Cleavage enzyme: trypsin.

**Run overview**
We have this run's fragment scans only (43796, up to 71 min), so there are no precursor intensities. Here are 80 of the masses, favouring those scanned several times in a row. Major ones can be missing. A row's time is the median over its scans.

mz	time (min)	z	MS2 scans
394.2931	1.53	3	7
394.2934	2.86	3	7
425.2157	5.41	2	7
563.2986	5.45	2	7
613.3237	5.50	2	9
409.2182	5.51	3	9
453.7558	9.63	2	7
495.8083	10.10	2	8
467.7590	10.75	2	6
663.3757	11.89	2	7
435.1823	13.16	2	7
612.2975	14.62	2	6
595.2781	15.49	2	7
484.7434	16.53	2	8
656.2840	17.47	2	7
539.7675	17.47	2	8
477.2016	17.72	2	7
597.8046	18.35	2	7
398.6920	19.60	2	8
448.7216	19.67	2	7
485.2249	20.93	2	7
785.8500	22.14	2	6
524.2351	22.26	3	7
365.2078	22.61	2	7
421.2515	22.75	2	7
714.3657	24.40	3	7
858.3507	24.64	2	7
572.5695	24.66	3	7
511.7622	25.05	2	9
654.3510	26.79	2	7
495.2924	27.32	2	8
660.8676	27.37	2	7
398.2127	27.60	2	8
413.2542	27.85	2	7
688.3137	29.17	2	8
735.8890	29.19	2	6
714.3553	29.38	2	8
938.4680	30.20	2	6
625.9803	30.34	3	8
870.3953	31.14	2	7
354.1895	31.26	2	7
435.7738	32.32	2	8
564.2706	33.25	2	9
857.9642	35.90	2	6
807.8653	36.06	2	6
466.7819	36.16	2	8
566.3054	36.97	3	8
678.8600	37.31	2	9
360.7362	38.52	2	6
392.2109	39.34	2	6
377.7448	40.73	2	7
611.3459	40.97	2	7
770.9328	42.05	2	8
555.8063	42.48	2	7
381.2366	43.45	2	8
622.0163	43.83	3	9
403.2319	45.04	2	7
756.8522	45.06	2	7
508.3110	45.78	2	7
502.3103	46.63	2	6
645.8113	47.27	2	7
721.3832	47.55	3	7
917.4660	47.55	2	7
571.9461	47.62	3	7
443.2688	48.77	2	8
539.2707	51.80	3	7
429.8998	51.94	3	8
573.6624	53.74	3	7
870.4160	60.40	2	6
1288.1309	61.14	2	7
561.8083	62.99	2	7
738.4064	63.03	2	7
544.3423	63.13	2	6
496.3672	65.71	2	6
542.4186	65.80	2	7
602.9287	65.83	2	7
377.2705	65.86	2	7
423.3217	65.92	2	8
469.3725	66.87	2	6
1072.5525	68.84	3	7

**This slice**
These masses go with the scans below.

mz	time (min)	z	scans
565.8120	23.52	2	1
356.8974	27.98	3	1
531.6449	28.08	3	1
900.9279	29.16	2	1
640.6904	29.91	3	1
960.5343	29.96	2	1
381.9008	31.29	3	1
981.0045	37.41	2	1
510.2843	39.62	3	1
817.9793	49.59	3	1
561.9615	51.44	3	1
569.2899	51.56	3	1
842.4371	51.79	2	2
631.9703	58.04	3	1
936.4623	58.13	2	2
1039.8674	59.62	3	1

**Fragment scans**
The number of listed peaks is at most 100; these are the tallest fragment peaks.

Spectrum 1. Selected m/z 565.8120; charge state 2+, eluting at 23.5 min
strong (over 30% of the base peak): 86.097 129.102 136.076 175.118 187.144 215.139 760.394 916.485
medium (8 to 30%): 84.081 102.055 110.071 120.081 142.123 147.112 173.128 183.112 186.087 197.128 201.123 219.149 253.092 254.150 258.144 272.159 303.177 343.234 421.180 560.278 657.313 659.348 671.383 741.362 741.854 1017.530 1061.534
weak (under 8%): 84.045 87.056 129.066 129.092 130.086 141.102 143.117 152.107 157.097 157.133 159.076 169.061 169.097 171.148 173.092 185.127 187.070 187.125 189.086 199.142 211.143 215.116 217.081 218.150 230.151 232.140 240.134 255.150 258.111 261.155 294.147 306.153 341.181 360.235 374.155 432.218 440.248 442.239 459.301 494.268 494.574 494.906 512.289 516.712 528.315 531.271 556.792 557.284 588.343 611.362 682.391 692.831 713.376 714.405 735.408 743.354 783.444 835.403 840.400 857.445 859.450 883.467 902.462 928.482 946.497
Hits: {"ITGVTVQEQR": "99%"}
Peak assignments:
* 84.045 = imm(E-H2O)
* 86.097 = imm(L/I)
* 102.055 = imm(E)
* 129.102 = internal GV-CO
* 157.097 = internal GV
* 159.076 = internal TG
* 173.128 = internal VT-CO
* 175.118 = y1
* 183.112 = internal VT-H2O
* 187.144 = a2
* 197.128 = b2-H2O
* 201.123 = internal VT
* 215.139 = b2
* 240.134 = internal TGV-H2O
* 254.150 = b3-H2O
* 258.144 = internal TGV
* 272.159 = b3
* 303.177 = y2
* 432.218 = y3
* 560.278 = y4
* 659.348 = y5
* 760.394 = y6
* 916.485 = y8
* 1017.530 = y9

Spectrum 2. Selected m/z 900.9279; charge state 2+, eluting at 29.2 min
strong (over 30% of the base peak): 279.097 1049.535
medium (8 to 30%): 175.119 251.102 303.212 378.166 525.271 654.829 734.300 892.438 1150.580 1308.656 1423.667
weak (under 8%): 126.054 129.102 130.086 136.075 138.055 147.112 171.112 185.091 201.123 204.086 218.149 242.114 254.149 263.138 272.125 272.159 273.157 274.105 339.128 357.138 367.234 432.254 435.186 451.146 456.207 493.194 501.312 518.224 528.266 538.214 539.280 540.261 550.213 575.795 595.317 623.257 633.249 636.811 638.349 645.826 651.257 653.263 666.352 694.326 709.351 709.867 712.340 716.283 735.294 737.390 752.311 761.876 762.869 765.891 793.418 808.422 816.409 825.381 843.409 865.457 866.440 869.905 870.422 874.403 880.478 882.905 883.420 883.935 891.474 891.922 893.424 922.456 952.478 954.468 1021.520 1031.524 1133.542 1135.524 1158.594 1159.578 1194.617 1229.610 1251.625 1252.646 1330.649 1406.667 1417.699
Hits: {"DYVDGTTPSGAAAYEKR": "99%"}
Peak assignments:
* 136.075 = imm(Y)
* 175.119 = y1
* 185.091 = internal PS
* 242.114 = internal PSG
* 251.102 = a2
* 263.138 = internal YV
* 272.125 = internal VDG
* 274.105 = internal DGT
* 279.097 = b2
* 303.212 = y2
* 378.166 = b3
* 432.254 = y3
* 435.186 = internal YVDG
* 493.194 = b4
* 525.271 = y10^2+
* 550.213 = b5
* 575.795 = y11^2+
* 595.317 = y4
* 633.249 = b6-H2O
* 645.826 = y13-H2O^2+
* 651.257 = b6
* 654.829 = y13^2+
* 666.352 = y5
* 712.340 = y14^2+
* 734.300 = b7-H2O
* 737.390 = y6
* 752.311 = b7
* 761.876 = y15^2+
* 808.422 = y7
* 843.409 = y16^2+
* 865.457 = y8
* 891.922 = prec-H2O^2+
* 952.478 = y9
* 1031.524 = y10-H2O
* 1049.535 = y10
* 1133.542 = y11-NH3
* 1150.580 = y11
* 1251.625 = y12
* 1308.656 = y13
* 1406.667 = y14-NH3
* 1423.667 = y14

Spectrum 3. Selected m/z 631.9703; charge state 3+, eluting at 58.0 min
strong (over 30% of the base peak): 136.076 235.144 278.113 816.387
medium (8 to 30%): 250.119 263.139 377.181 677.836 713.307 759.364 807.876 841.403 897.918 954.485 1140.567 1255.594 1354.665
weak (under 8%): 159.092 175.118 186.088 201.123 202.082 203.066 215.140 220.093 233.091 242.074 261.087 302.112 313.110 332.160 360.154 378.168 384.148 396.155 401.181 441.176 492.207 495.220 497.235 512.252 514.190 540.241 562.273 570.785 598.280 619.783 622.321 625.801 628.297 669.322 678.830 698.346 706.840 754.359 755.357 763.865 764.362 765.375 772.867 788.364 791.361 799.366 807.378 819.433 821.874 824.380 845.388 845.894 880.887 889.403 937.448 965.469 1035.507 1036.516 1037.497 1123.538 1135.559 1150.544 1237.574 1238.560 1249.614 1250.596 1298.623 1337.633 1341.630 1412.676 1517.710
Hits: not identified

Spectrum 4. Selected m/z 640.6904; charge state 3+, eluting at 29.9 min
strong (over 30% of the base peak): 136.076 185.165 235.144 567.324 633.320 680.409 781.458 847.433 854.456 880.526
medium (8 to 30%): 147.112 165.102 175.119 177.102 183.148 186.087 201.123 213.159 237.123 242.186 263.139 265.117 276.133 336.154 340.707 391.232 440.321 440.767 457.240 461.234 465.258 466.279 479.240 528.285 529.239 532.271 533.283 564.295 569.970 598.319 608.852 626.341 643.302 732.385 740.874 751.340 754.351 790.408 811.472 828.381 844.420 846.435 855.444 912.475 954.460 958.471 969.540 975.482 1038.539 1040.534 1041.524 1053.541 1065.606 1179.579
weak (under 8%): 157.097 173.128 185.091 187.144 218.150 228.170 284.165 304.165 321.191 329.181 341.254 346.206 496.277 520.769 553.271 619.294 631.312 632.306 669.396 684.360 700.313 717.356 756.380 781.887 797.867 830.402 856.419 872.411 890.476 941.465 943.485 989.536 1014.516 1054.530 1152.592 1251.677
Hits: {"VLKVNDGEGQVTLTYKR": "99%"}
Peak assignments:
* 136.076 = imm(Y)
* 173.128 = internal VT-CO
* 175.119 = y1
* 185.165 = a2
* 186.087 = internal GQ
* 201.123 = internal VT
* 213.159 = b2
* 228.170 = internal KV
* 237.123 = internal TY-CO
* 242.186 = internal LK
* 265.117 = internal TY
* 284.165 = y4^2+
* 329.181 = internal QVT
* 340.707 = y5^2+
* 341.254 = b3
* 391.232 = y6^2+
* 440.321 = b4
* 440.767 = y7^2+
* 457.240 = internal KVND
* 466.279 = y3
* 496.277 = y8-NH3^2+
* 520.769 = b10^2+
* 567.324 = y4
* 569.970 = y15^3+
* 626.341 = y11^2+
* 669.396 = b6
* 680.409 = y5
* 740.874 = y13^2+
* 781.458 = y6
* 781.887 = y14-NH3^2+
* 790.408 = y14^2+
* 854.456 = y15^2+
* 855.444 = b8
* 880.526 = y7
* 912.475 = b9
* 1040.534 = b10
* 1065.606 = y9
* 1251.677 = y11

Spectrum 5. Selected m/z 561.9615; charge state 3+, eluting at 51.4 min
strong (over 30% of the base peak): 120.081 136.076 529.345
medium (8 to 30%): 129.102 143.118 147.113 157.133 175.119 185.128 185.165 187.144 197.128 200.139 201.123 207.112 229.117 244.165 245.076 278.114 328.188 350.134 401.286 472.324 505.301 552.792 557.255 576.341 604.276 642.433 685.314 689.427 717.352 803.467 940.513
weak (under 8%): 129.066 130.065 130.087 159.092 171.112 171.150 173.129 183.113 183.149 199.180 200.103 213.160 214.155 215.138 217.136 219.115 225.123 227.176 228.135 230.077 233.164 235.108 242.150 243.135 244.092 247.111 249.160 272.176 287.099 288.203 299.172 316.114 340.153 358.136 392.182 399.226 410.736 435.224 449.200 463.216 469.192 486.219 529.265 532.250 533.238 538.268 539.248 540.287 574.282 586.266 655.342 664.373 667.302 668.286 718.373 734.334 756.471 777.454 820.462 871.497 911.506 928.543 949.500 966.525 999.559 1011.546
Hits: {"QLDEAQAGDNIGALLR": "99%"}
Peak assignments:
* 175.119 = y1
* 214.155 = a2
* 225.123 = b2-NH3
* 242.150 = b2
* 244.092 = internal AGD
* 287.099 = internal GDN
* 288.203 = y2
* 316.114 = internal DEA
* 340.153 = b3-NH3
* 358.136 = internal AGDN
* 401.286 = y3
* 469.192 = b4-NH3
* 472.324 = y4
* 486.219 = b4
* 529.345 = y5
* 539.248 = b5-H2O
* 557.255 = b5
* 642.433 = y6
* 655.342 = y13-H2O^2+
* 667.302 = b6-H2O
* 668.286 = b6-NH3
* 685.314 = b6
* 756.471 = y7
* 871.497 = y8
* 999.559 = y10

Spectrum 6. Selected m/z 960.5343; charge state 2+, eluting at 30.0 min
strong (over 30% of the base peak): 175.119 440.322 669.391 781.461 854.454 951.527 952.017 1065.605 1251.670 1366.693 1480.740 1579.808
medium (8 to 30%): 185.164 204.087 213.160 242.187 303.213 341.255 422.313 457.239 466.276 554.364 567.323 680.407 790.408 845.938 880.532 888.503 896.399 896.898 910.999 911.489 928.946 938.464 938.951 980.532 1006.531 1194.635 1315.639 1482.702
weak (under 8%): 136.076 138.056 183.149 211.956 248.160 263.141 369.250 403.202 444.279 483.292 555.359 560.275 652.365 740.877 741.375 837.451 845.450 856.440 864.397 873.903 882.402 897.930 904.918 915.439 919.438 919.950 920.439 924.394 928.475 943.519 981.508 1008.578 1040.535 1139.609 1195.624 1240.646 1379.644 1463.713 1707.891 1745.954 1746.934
Same neutral mass as scan 4, at another charge and at about the same time. Shared peaks include scan 4's y5, y6, y7, y9, y11, y13^2+, y14^2+ and y15^2+.
Hits: {"VLKVNDGEGQVTLTYKR": "99%"}
Peak assignments:
* 136.076 = imm(Y)
* 175.119 = y1
* 185.164 = a2
* 213.160 = b2
* 242.187 = internal LK
* 303.213 = y2
* 341.255 = b3
* 422.313 = b4-H2O
* 440.322 = b4
* 457.239 = internal KVND
* 466.276 = y3
* 554.364 = b5
* 567.323 = y4
* 652.365 = b6-NH3
* 669.391 = b6
* 680.407 = y5
* 740.877 = y13^2+
* 741.375 = y13^2+ 13C
* 781.461 = y6
* 790.408 = y14^2+
* 837.451 = b8-H2O
* 845.450 = y15-H2O^2+
* 845.938 = y15-NH3^2+
* 854.454 = y15^2+
* 880.532 = y7
* 910.999 = y16^2+
* 951.527 = prec-H2O^2+
* 952.017 = prec-NH3^2+
* 1008.578 = y8
* 1040.535 = b10
* 1065.605 = y9
* 1139.609 = b11
* 1194.635 = y10
* 1240.646 = b12
* 1251.670 = y11
* 1366.693 = y12
* 1463.713 = y13-NH3
* 1480.740 = y13
* 1579.808 = y14
* 1707.891 = y15
* 1745.954 = b16

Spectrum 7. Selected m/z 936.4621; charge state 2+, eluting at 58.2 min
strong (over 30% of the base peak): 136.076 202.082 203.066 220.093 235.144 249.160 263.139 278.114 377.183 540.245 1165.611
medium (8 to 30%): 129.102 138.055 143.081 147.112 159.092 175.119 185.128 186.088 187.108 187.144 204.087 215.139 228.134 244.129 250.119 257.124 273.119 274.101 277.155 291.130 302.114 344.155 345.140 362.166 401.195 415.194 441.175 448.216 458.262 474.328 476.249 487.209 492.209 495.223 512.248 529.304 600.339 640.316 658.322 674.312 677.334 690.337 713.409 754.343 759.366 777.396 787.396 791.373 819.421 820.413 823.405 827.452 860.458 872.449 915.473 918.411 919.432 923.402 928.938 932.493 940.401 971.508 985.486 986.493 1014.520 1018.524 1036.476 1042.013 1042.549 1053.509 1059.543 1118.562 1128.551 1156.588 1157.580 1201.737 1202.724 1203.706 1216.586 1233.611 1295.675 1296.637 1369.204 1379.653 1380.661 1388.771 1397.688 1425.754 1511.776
Hits: {"VYNYVDWIKDTIAANS": "99%"}
Peak assignments:
* 136.076 = imm(Y)
* 143.081 = internal AA
* 159.092 = imm(W)
* 185.128 = internal IA
* 186.088 = internal AN
* 187.144 = internal TI-CO
* 202.082 = y2-H2O
* 203.066 = y2-NH3
* 215.139 = internal TI
* 220.093 = y2
* 235.144 = a2
* 244.129 = internal KD
* 250.119 = internal YN-CO
* 257.124 = internal AAN
* 263.139 = b2
* 273.119 = y3-H2O
* 274.101 = y3-NH3
* 278.114 = internal YN
* 291.130 = y3
* 302.114 = internal DW
* 344.155 = y4-H2O
* 345.140 = y4-NH3
* 362.166 = y4
* 377.183 = b3
* 441.175 = internal YNY
* 458.262 = internal IKDT
* 492.209 = internal NYVD
* 512.248 = a4
* 540.245 = b4
* 658.322 = y12-NH3^2+
* 690.337 = b11-H2O^2+
* 754.343 = b6
* 819.421 = y8
* 915.473 = y9-NH3
* 923.402 = b7-NH3
* 932.493 = y9
* 1036.476 = b8-NH3
* 1053.509 = b8
* 1216.586 = y11-NH3
* 1233.611 = y11
* 1296.637 = b10
* 1379.653 = b11-H2O
* 1380.661 = b11-NH3
* 1397.688 = b11

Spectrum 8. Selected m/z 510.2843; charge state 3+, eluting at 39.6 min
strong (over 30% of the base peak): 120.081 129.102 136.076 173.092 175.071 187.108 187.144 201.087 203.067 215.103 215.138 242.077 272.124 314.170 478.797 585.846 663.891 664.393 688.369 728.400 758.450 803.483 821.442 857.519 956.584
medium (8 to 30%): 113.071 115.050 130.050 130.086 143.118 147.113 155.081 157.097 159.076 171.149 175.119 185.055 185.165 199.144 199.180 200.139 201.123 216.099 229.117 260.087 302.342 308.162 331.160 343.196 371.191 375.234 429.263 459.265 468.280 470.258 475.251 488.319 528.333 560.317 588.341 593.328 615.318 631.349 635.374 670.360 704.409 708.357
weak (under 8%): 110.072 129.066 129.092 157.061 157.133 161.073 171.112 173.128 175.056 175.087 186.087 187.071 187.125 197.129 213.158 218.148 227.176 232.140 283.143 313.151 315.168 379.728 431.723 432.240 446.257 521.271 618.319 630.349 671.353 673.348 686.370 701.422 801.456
Hits: {"DSGVDVVVGLRPTSK": "99%"}
Peak assignments:
* 129.102 = y1-H2O
* 130.086 = y1-NH3
* 147.113 = y1
* 175.071 = a2
* 185.055 = b2-H2O
* 203.067 = b2
* 242.077 = b3-H2O
* 260.087 = b3
* 272.124 = internal GVD
* 371.191 = internal GVDV
* 379.728 = y7^2+
* 429.263 = y8^2+
* 432.240 = y4
* 478.797 = y9^2+
* 528.333 = y10^2+
* 585.846 = y11^2+
* 588.341 = y5
* 635.374 = y12^2+
* 663.891 = y13^2+
* 664.393 = y13^2+ 13C
* 701.422 = y6
* 758.450 = y7
* 857.519 = y8
* 956.584 = y9
Further peaks fit a co-eluting peptide: AELDFVEAK (2+, m/z 511.26): b2 201.087, y2 218.148, b3 314.170, y4 446.257, y5 593.328, y6 708.357, y7 821.442

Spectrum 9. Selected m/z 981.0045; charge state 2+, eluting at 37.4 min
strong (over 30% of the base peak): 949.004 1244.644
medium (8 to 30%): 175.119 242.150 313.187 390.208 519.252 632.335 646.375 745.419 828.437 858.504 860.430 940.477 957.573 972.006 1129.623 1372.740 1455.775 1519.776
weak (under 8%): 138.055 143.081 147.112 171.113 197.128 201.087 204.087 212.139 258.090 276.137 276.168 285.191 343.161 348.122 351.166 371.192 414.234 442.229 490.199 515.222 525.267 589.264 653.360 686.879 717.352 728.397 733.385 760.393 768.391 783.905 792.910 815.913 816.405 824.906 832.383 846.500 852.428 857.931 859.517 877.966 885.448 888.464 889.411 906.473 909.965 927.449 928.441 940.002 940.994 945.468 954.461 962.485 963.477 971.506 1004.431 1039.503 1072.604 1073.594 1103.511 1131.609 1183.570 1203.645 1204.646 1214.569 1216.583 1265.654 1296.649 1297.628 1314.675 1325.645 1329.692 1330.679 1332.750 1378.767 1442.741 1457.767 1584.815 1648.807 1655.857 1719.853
Hits: {"AAVAEM[+15.9949]KDGDVILLENTR": "99%"}
Peak assignments:
* 143.081 = b2
* 171.113 = internal AV
* 175.119 = y1
* 201.087 = internal AE
* 242.150 = b3
* 276.137 = internal M[+15.9949]K
* 276.168 = y2
* 285.191 = a4
* 313.187 = b4
* 348.122 = internal AEM[+15.9949]
* 371.192 = internal AVAE
* 390.208 = y3
* 414.234 = a5
* 442.229 = b5
* 519.252 = y4
* 525.267 = b6-CH4SO
* 589.264 = b6
* 632.335 = y5
* 653.360 = b7-CH4SO
* 686.879 = y12^2+
* 717.352 = b7
* 728.397 = y6-NH3
* 745.419 = y6
* 760.393 = y13^2+
* 768.391 = b8-CH4SO
* 792.910 = y14-CH4SO^2+
* 815.913 = y14-H2O^2+
* 816.405 = y14-NH3^2+
* 824.906 = y14^2+
* 828.437 = y15-CH4SO^2+
* 832.383 = b8
* 858.504 = y7
* 860.430 = y15^2+
* 877.966 = y16-CH4SO^2+
* 889.411 = b9
* 909.965 = y16^2+
* 949.004 = prec-CH4SO^2+
* 957.573 = y8
* 972.006 = prec-H2O^2+
* 1004.431 = b10
* 1039.503 = b11-CH4SO
* 1072.604 = y9
* 1103.511 = b11
* 1129.623 = y10
* 1216.583 = b12
* 1244.644 = y11
* 1372.740 = y12
* 1442.741 = b14
* 1455.775 = y13-CH4SO
* 1519.776 = y13
* 1584.815 = y14-CH4SO
* 1648.807 = y14
* 1655.857 = y15-CH4SO
* 1719.853 = y15

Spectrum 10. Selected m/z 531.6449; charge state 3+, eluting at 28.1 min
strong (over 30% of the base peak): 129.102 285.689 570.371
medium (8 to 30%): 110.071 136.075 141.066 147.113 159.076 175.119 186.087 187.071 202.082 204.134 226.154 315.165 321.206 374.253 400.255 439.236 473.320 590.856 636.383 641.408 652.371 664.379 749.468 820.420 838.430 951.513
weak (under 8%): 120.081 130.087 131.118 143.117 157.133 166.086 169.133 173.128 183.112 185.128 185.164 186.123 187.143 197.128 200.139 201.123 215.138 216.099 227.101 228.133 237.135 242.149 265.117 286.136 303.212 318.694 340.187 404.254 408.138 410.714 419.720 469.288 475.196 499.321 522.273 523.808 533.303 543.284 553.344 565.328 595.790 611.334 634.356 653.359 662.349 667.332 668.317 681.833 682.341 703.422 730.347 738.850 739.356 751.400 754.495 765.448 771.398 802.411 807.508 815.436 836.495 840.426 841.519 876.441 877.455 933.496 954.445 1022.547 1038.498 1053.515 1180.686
Hits: {"GEPKPELSLAPVAKR at M+1": "99%"}
Peak assignments:
* 157.133 = internal LA-CO
* 159.076 = a2
* 169.133 = internal PV-CO
* 173.128 = internal LS-CO
* 175.119 = y1
* 183.112 = internal LS-H2O
* 185.128 = internal LA
* 187.071 = b2
* 197.128 = internal PV
* 200.139 = internal AK
* 201.123 = internal LS
* 226.154 = internal PK
* 227.101 = internal EP
* 285.689 = y5^2+
* 303.212 = y2
* 321.206 = y6^2+
* 340.187 = internal PEL
* 374.253 = y3
* 410.714 = b8-H2O^2+
* 419.720 = b8^2+
* 469.288 = y9-NH3^2+
* 473.320 = y4
* 553.344 = y5-NH3
* 570.371 = y5
* 590.856 = y11^2+
* 641.408 = y6
* 703.422 = y13^2+
* 751.400 = b7
* 754.495 = y7
* 820.420 = b8-H2O
* 838.430 = b8
* 841.519 = y8
* 933.496 = b9-H2O
* 951.513 = b9
* 1022.547 = b10
* 1180.686 = y11

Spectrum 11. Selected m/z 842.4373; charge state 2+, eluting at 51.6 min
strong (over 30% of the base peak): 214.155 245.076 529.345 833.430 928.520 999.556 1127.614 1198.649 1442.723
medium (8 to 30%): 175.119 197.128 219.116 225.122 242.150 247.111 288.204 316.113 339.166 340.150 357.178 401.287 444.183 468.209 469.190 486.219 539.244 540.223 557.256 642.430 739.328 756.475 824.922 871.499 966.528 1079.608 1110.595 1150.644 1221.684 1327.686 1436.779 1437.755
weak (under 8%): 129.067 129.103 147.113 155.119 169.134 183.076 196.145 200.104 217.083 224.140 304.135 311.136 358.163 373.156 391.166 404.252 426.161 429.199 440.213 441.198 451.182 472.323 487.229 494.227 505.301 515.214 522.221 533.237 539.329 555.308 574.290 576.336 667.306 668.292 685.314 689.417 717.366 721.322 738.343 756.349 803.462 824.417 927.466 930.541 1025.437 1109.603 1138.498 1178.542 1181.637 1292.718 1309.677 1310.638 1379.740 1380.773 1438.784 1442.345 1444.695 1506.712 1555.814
Same neutral mass as scan 5, in a different charge state and at about the same time. Recurring here: scan 5's y2, y3, y4, y5, y6, y7, y8 and y10.
Hits: {"QLDEAQAGDNIGALLR": "99%"}
Peak assignments:
* 129.067 = internal AG
* 175.119 = y1
* 200.104 = internal AQ
* 214.155 = a2
* 217.083 = internal DE-CO
* 224.140 = b2-H2O
* 225.122 = b2-NH3
* 242.150 = b2
* 245.076 = internal DE
* 288.204 = y2
* 316.113 = internal DEA
* 339.166 = b3-H2O
* 340.150 = b3-NH3
* 357.178 = b3
* 358.163 = internal LDE
* 401.287 = y3
* 429.199 = internal LDEA
* 468.209 = b4-H2O
* 469.190 = b4-NH3
* 472.323 = y4
* 486.219 = b4
* 529.345 = y5
* 539.244 = b5-H2O
* 555.308 = y11-H2O^2+
* 557.256 = b5
* 642.430 = y6
* 667.306 = b6-H2O
* 668.292 = b6-NH3
* 685.314 = b6
* 738.343 = b7-H2O
* 739.328 = b7-NH3
* 756.349 = b7
* 756.475 = y7
* 833.430 = prec-H2O^2+
* 871.499 = y8
* 928.520 = y9
* 999.556 = y10
* 1109.603 = y11-H2O
* 1110.595 = y11-NH3
* 1127.614 = y11
* 1138.498 = b11-NH3
* 1181.637 = y12-NH3
* 1198.649 = y12
* 1309.677 = y13-H2O
* 1327.686 = y13
* 1442.723 = y14
* 1555.814 = y15

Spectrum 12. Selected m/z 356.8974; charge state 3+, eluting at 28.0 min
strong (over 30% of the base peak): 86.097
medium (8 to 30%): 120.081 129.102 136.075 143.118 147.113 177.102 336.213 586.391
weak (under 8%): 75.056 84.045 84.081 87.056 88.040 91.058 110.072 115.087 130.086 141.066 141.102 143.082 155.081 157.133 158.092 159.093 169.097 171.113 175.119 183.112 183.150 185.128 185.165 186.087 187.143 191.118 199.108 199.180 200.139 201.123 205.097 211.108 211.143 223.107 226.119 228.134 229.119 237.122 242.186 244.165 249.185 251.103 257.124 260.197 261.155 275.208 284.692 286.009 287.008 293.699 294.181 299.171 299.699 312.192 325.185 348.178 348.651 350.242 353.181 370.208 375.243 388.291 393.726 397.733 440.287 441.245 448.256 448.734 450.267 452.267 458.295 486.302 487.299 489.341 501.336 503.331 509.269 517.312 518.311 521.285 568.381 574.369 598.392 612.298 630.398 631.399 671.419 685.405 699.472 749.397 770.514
Hits: {"VAAGAIAAALLK": "85%"}
Peak assignments:
* 84.081 = imm(K-NH3)
* 86.097 = imm(L/I)
* 129.102 = y1-H2O
* 130.086 = y1-NH3
* 143.118 = a2
* 147.113 = y1
* 171.113 = b2
* 187.143 = y3^2+
* 242.186 = y2-H2O
* 260.197 = y2
* 293.699 = y6^2+
* 299.171 = b4
* 350.242 = y7^2+
* 370.208 = b5
* 586.391 = y6
* 699.472 = y7
* 770.514 = y8

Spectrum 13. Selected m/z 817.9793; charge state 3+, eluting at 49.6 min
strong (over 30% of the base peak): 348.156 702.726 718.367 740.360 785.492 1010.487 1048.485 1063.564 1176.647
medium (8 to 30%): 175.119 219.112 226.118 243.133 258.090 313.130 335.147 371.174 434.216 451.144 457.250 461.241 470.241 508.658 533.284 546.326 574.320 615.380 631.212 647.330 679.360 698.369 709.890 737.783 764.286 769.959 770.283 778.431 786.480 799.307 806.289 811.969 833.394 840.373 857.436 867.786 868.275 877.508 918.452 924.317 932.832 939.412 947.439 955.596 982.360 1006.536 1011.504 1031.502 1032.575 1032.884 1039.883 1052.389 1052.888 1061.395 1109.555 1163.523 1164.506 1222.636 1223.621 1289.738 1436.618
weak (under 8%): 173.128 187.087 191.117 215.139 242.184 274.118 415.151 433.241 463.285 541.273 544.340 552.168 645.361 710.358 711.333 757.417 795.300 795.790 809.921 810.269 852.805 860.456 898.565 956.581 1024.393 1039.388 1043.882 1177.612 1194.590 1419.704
Hits: {"GSWGTVC[+57.0215]DDSWDTNDANVVC[+57.0215]R with a calcium ion in place of two protons (+37.947 Da); the site is not settled": "90%"}
Peak assignments:
* 175.119 = y1
* 313.130 = b3-H2O
* 335.147 = y2
* 434.216 = y3
* 533.284 = y4
* 647.330 = y5
* 718.367 = y6
* 769.959 = y19^3+
* 795.300 = y13^2+
* 811.969 = prec-H2O^3+
* 833.394 = y7
* 852.805 = y14^2+
* 924.317 = y15-NH3^2+
* 932.832 = y15^2+
* 947.439 = y8
* 982.360 = y16^2+
* 1032.884 = y17^2+
* 1048.485 = y9
* 1052.389 = y18-H2O^2+
* 1052.888 = y18-NH3^2+
* 1061.395 = y18^2+
* 1163.523 = y10
* 1436.618 = y12

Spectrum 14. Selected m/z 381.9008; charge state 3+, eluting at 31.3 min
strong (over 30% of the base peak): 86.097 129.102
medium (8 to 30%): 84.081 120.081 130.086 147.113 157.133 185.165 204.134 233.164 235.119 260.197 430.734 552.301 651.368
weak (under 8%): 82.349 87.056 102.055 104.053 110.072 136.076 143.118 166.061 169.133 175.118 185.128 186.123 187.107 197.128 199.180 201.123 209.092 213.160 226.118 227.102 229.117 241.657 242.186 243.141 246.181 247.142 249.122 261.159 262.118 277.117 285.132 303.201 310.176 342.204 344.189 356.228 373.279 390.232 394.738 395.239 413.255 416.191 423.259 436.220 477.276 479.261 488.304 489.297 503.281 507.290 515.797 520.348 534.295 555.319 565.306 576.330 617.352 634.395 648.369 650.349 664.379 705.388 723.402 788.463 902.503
Hits: {"IKNPGNFIIK": "99%"}
Peak assignments:
* 84.081 = imm(K-NH3)
* 86.097 = imm(L/I)
* 87.056 = imm(N)
* 120.081 = imm(F)
* 129.102 = y1-H2O
* 130.086 = y1-NH3
* 147.113 = y1
* 233.164 = internal FI-CO
* 242.186 = b2
* 247.142 = b5-NH3^2+
* 260.197 = y2
* 261.159 = internal FI
* 262.118 = internal NF
* 356.228 = b3
* 373.279 = y3
* 394.738 = y7^2+
* 416.191 = internal PGNF
* 507.290 = y9-NH3^2+
* 515.797 = y9^2+
* 520.348 = y4
* 634.395 = y5
* 788.463 = y7
* 902.503 = y8

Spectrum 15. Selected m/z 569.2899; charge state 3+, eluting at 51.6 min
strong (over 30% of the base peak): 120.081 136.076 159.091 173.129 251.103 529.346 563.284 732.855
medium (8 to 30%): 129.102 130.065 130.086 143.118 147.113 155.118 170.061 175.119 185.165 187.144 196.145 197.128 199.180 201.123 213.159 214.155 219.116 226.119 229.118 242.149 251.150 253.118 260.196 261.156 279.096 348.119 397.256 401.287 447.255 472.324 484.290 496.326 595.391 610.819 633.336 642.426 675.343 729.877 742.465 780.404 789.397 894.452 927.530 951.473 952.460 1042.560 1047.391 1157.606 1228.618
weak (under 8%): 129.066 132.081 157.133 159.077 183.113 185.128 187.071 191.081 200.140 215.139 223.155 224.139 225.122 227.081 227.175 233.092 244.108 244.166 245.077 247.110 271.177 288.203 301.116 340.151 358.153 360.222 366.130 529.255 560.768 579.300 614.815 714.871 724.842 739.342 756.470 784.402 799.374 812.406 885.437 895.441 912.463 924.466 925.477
Relative to scan 5, the neutral mass is about 21.99 Da heavier. Recurring here: that scan's b2, y1, y2, y3, y4, y5, y6 and y7.
Hits: {"QLDEAQAGDNIGALLR with a sodium ion in place of a proton (+21.982 Da); the site is not settled": "90%"}
Peak assignments:
* 175.119 = y1
* 214.155 = a2
* 224.139 = b2-H2O
* 225.122 = b2-NH3
* 242.149 = b2
* 271.177 = y2-NH3
* 288.203 = y2
* 340.151 = b3-NH3
* 401.287 = y3
* 472.324 = y4
* 529.346 = y5
* 563.284 = prec-H2O^3+
* 610.819 = y12^2+
* 642.426 = y6
* 675.343 = y13^2+
* 732.855 = y14^2+
* 756.470 = y7
* 789.397 = y15^2+
* 1047.391 = b10-NH3

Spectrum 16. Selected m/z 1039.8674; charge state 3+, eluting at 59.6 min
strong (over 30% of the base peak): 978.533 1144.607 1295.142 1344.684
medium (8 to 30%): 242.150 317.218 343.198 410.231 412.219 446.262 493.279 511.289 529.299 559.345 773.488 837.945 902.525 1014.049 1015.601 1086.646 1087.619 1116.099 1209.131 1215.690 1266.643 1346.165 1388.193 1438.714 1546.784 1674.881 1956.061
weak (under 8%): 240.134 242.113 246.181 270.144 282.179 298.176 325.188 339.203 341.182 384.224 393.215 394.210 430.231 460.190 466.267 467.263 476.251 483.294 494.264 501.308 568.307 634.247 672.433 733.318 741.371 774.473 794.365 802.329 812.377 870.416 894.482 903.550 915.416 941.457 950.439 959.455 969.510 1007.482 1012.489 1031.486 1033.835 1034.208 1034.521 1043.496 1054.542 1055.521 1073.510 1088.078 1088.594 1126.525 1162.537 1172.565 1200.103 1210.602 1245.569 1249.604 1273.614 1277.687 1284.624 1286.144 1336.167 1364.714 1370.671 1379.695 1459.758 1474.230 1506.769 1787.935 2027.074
Hits: {"GLATSVGDEGGFAPALKSDEEAIETILEAVK": "99%"}
Peak assignments:
* 240.134 = internal APA
* 242.150 = b3
* 246.181 = y2
* 282.179 = internal PAL
* 317.218 = y3
* 325.188 = b4-H2O
* 343.198 = b4
* 412.219 = b5-H2O
* 430.231 = b5
* 446.262 = y4
* 511.289 = b6-H2O
* 529.299 = b6
* 559.345 = y5
* 568.307 = b7-H2O
* 672.433 = y6
* 773.488 = y7
* 812.377 = b9-H2O
* 837.945 = y15^2+
* 894.482 = y16^2+
* 902.525 = y8
* 969.510 = y18-H2O^2+
* 978.533 = y18^2+
* 1007.482 = b21-H2O^2+
* 1014.049 = y19^2+
* 1015.601 = y9
* 1034.208 = prec-NH3^3+
* 1043.496 = b22-NH3^2+
* 1086.646 = y10
* 1116.099 = y21^2+
* 1144.607 = y22^2+
* 1162.537 = b13
* 1200.103 = y23-H2O^2+
* 1209.131 = y23^2+
* 1215.690 = y11
* 1266.643 = y24^2+
* 1286.144 = y25-H2O^2+
* 1295.142 = y25^2+
* 1336.167 = y26-NH3^2+
* 1344.684 = y26^2+
* 1379.695 = y27-NH3^2+
* 1388.193 = y27^2+
* 1438.714 = y28^2+
* 1459.758 = y13
* 1474.230 = y29^2+
* 1546.784 = y14
* 1674.881 = y15
* 1787.935 = y16
* 1956.061 = y18
* 2027.074 = y19

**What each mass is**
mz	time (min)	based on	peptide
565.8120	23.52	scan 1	ITGVTVQEQR
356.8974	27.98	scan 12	VAAGAIAAALLK
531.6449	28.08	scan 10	GEPKPELSLAPVAKR at M+1
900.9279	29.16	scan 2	DYVDGTTPSGAAAYEKR
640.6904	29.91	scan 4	VLKVNDGEGQVTLTYKR
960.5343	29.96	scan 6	VLKVNDGEGQVTLTYKR
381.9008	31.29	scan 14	IKNPGNFIIK
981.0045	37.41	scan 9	AAVAEM[+15.9949]KDGDVILLENTR
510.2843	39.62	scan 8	DSGVDVVVGLRPTSK
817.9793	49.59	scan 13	GSWGTVC[+57.0215]DDSWDTNDANVVC[+57.0215]R and a calcium ion in place of two protons (+37.947 Da), position not fixed by the fragments
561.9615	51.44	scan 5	QLDEAQAGDNIGALLR
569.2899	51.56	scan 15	QLDEAQAGDNIGALLR and a sodium ion in place of a proton (+21.982 Da), position not fixed by the fragments
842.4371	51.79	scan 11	QLDEAQAGDNIGALLR
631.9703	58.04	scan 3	unlabelled
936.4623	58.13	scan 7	VYNYVDWIKDTIAANS
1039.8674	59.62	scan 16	GLATSVGDEGGFAPALKSDEEAIETILEAVK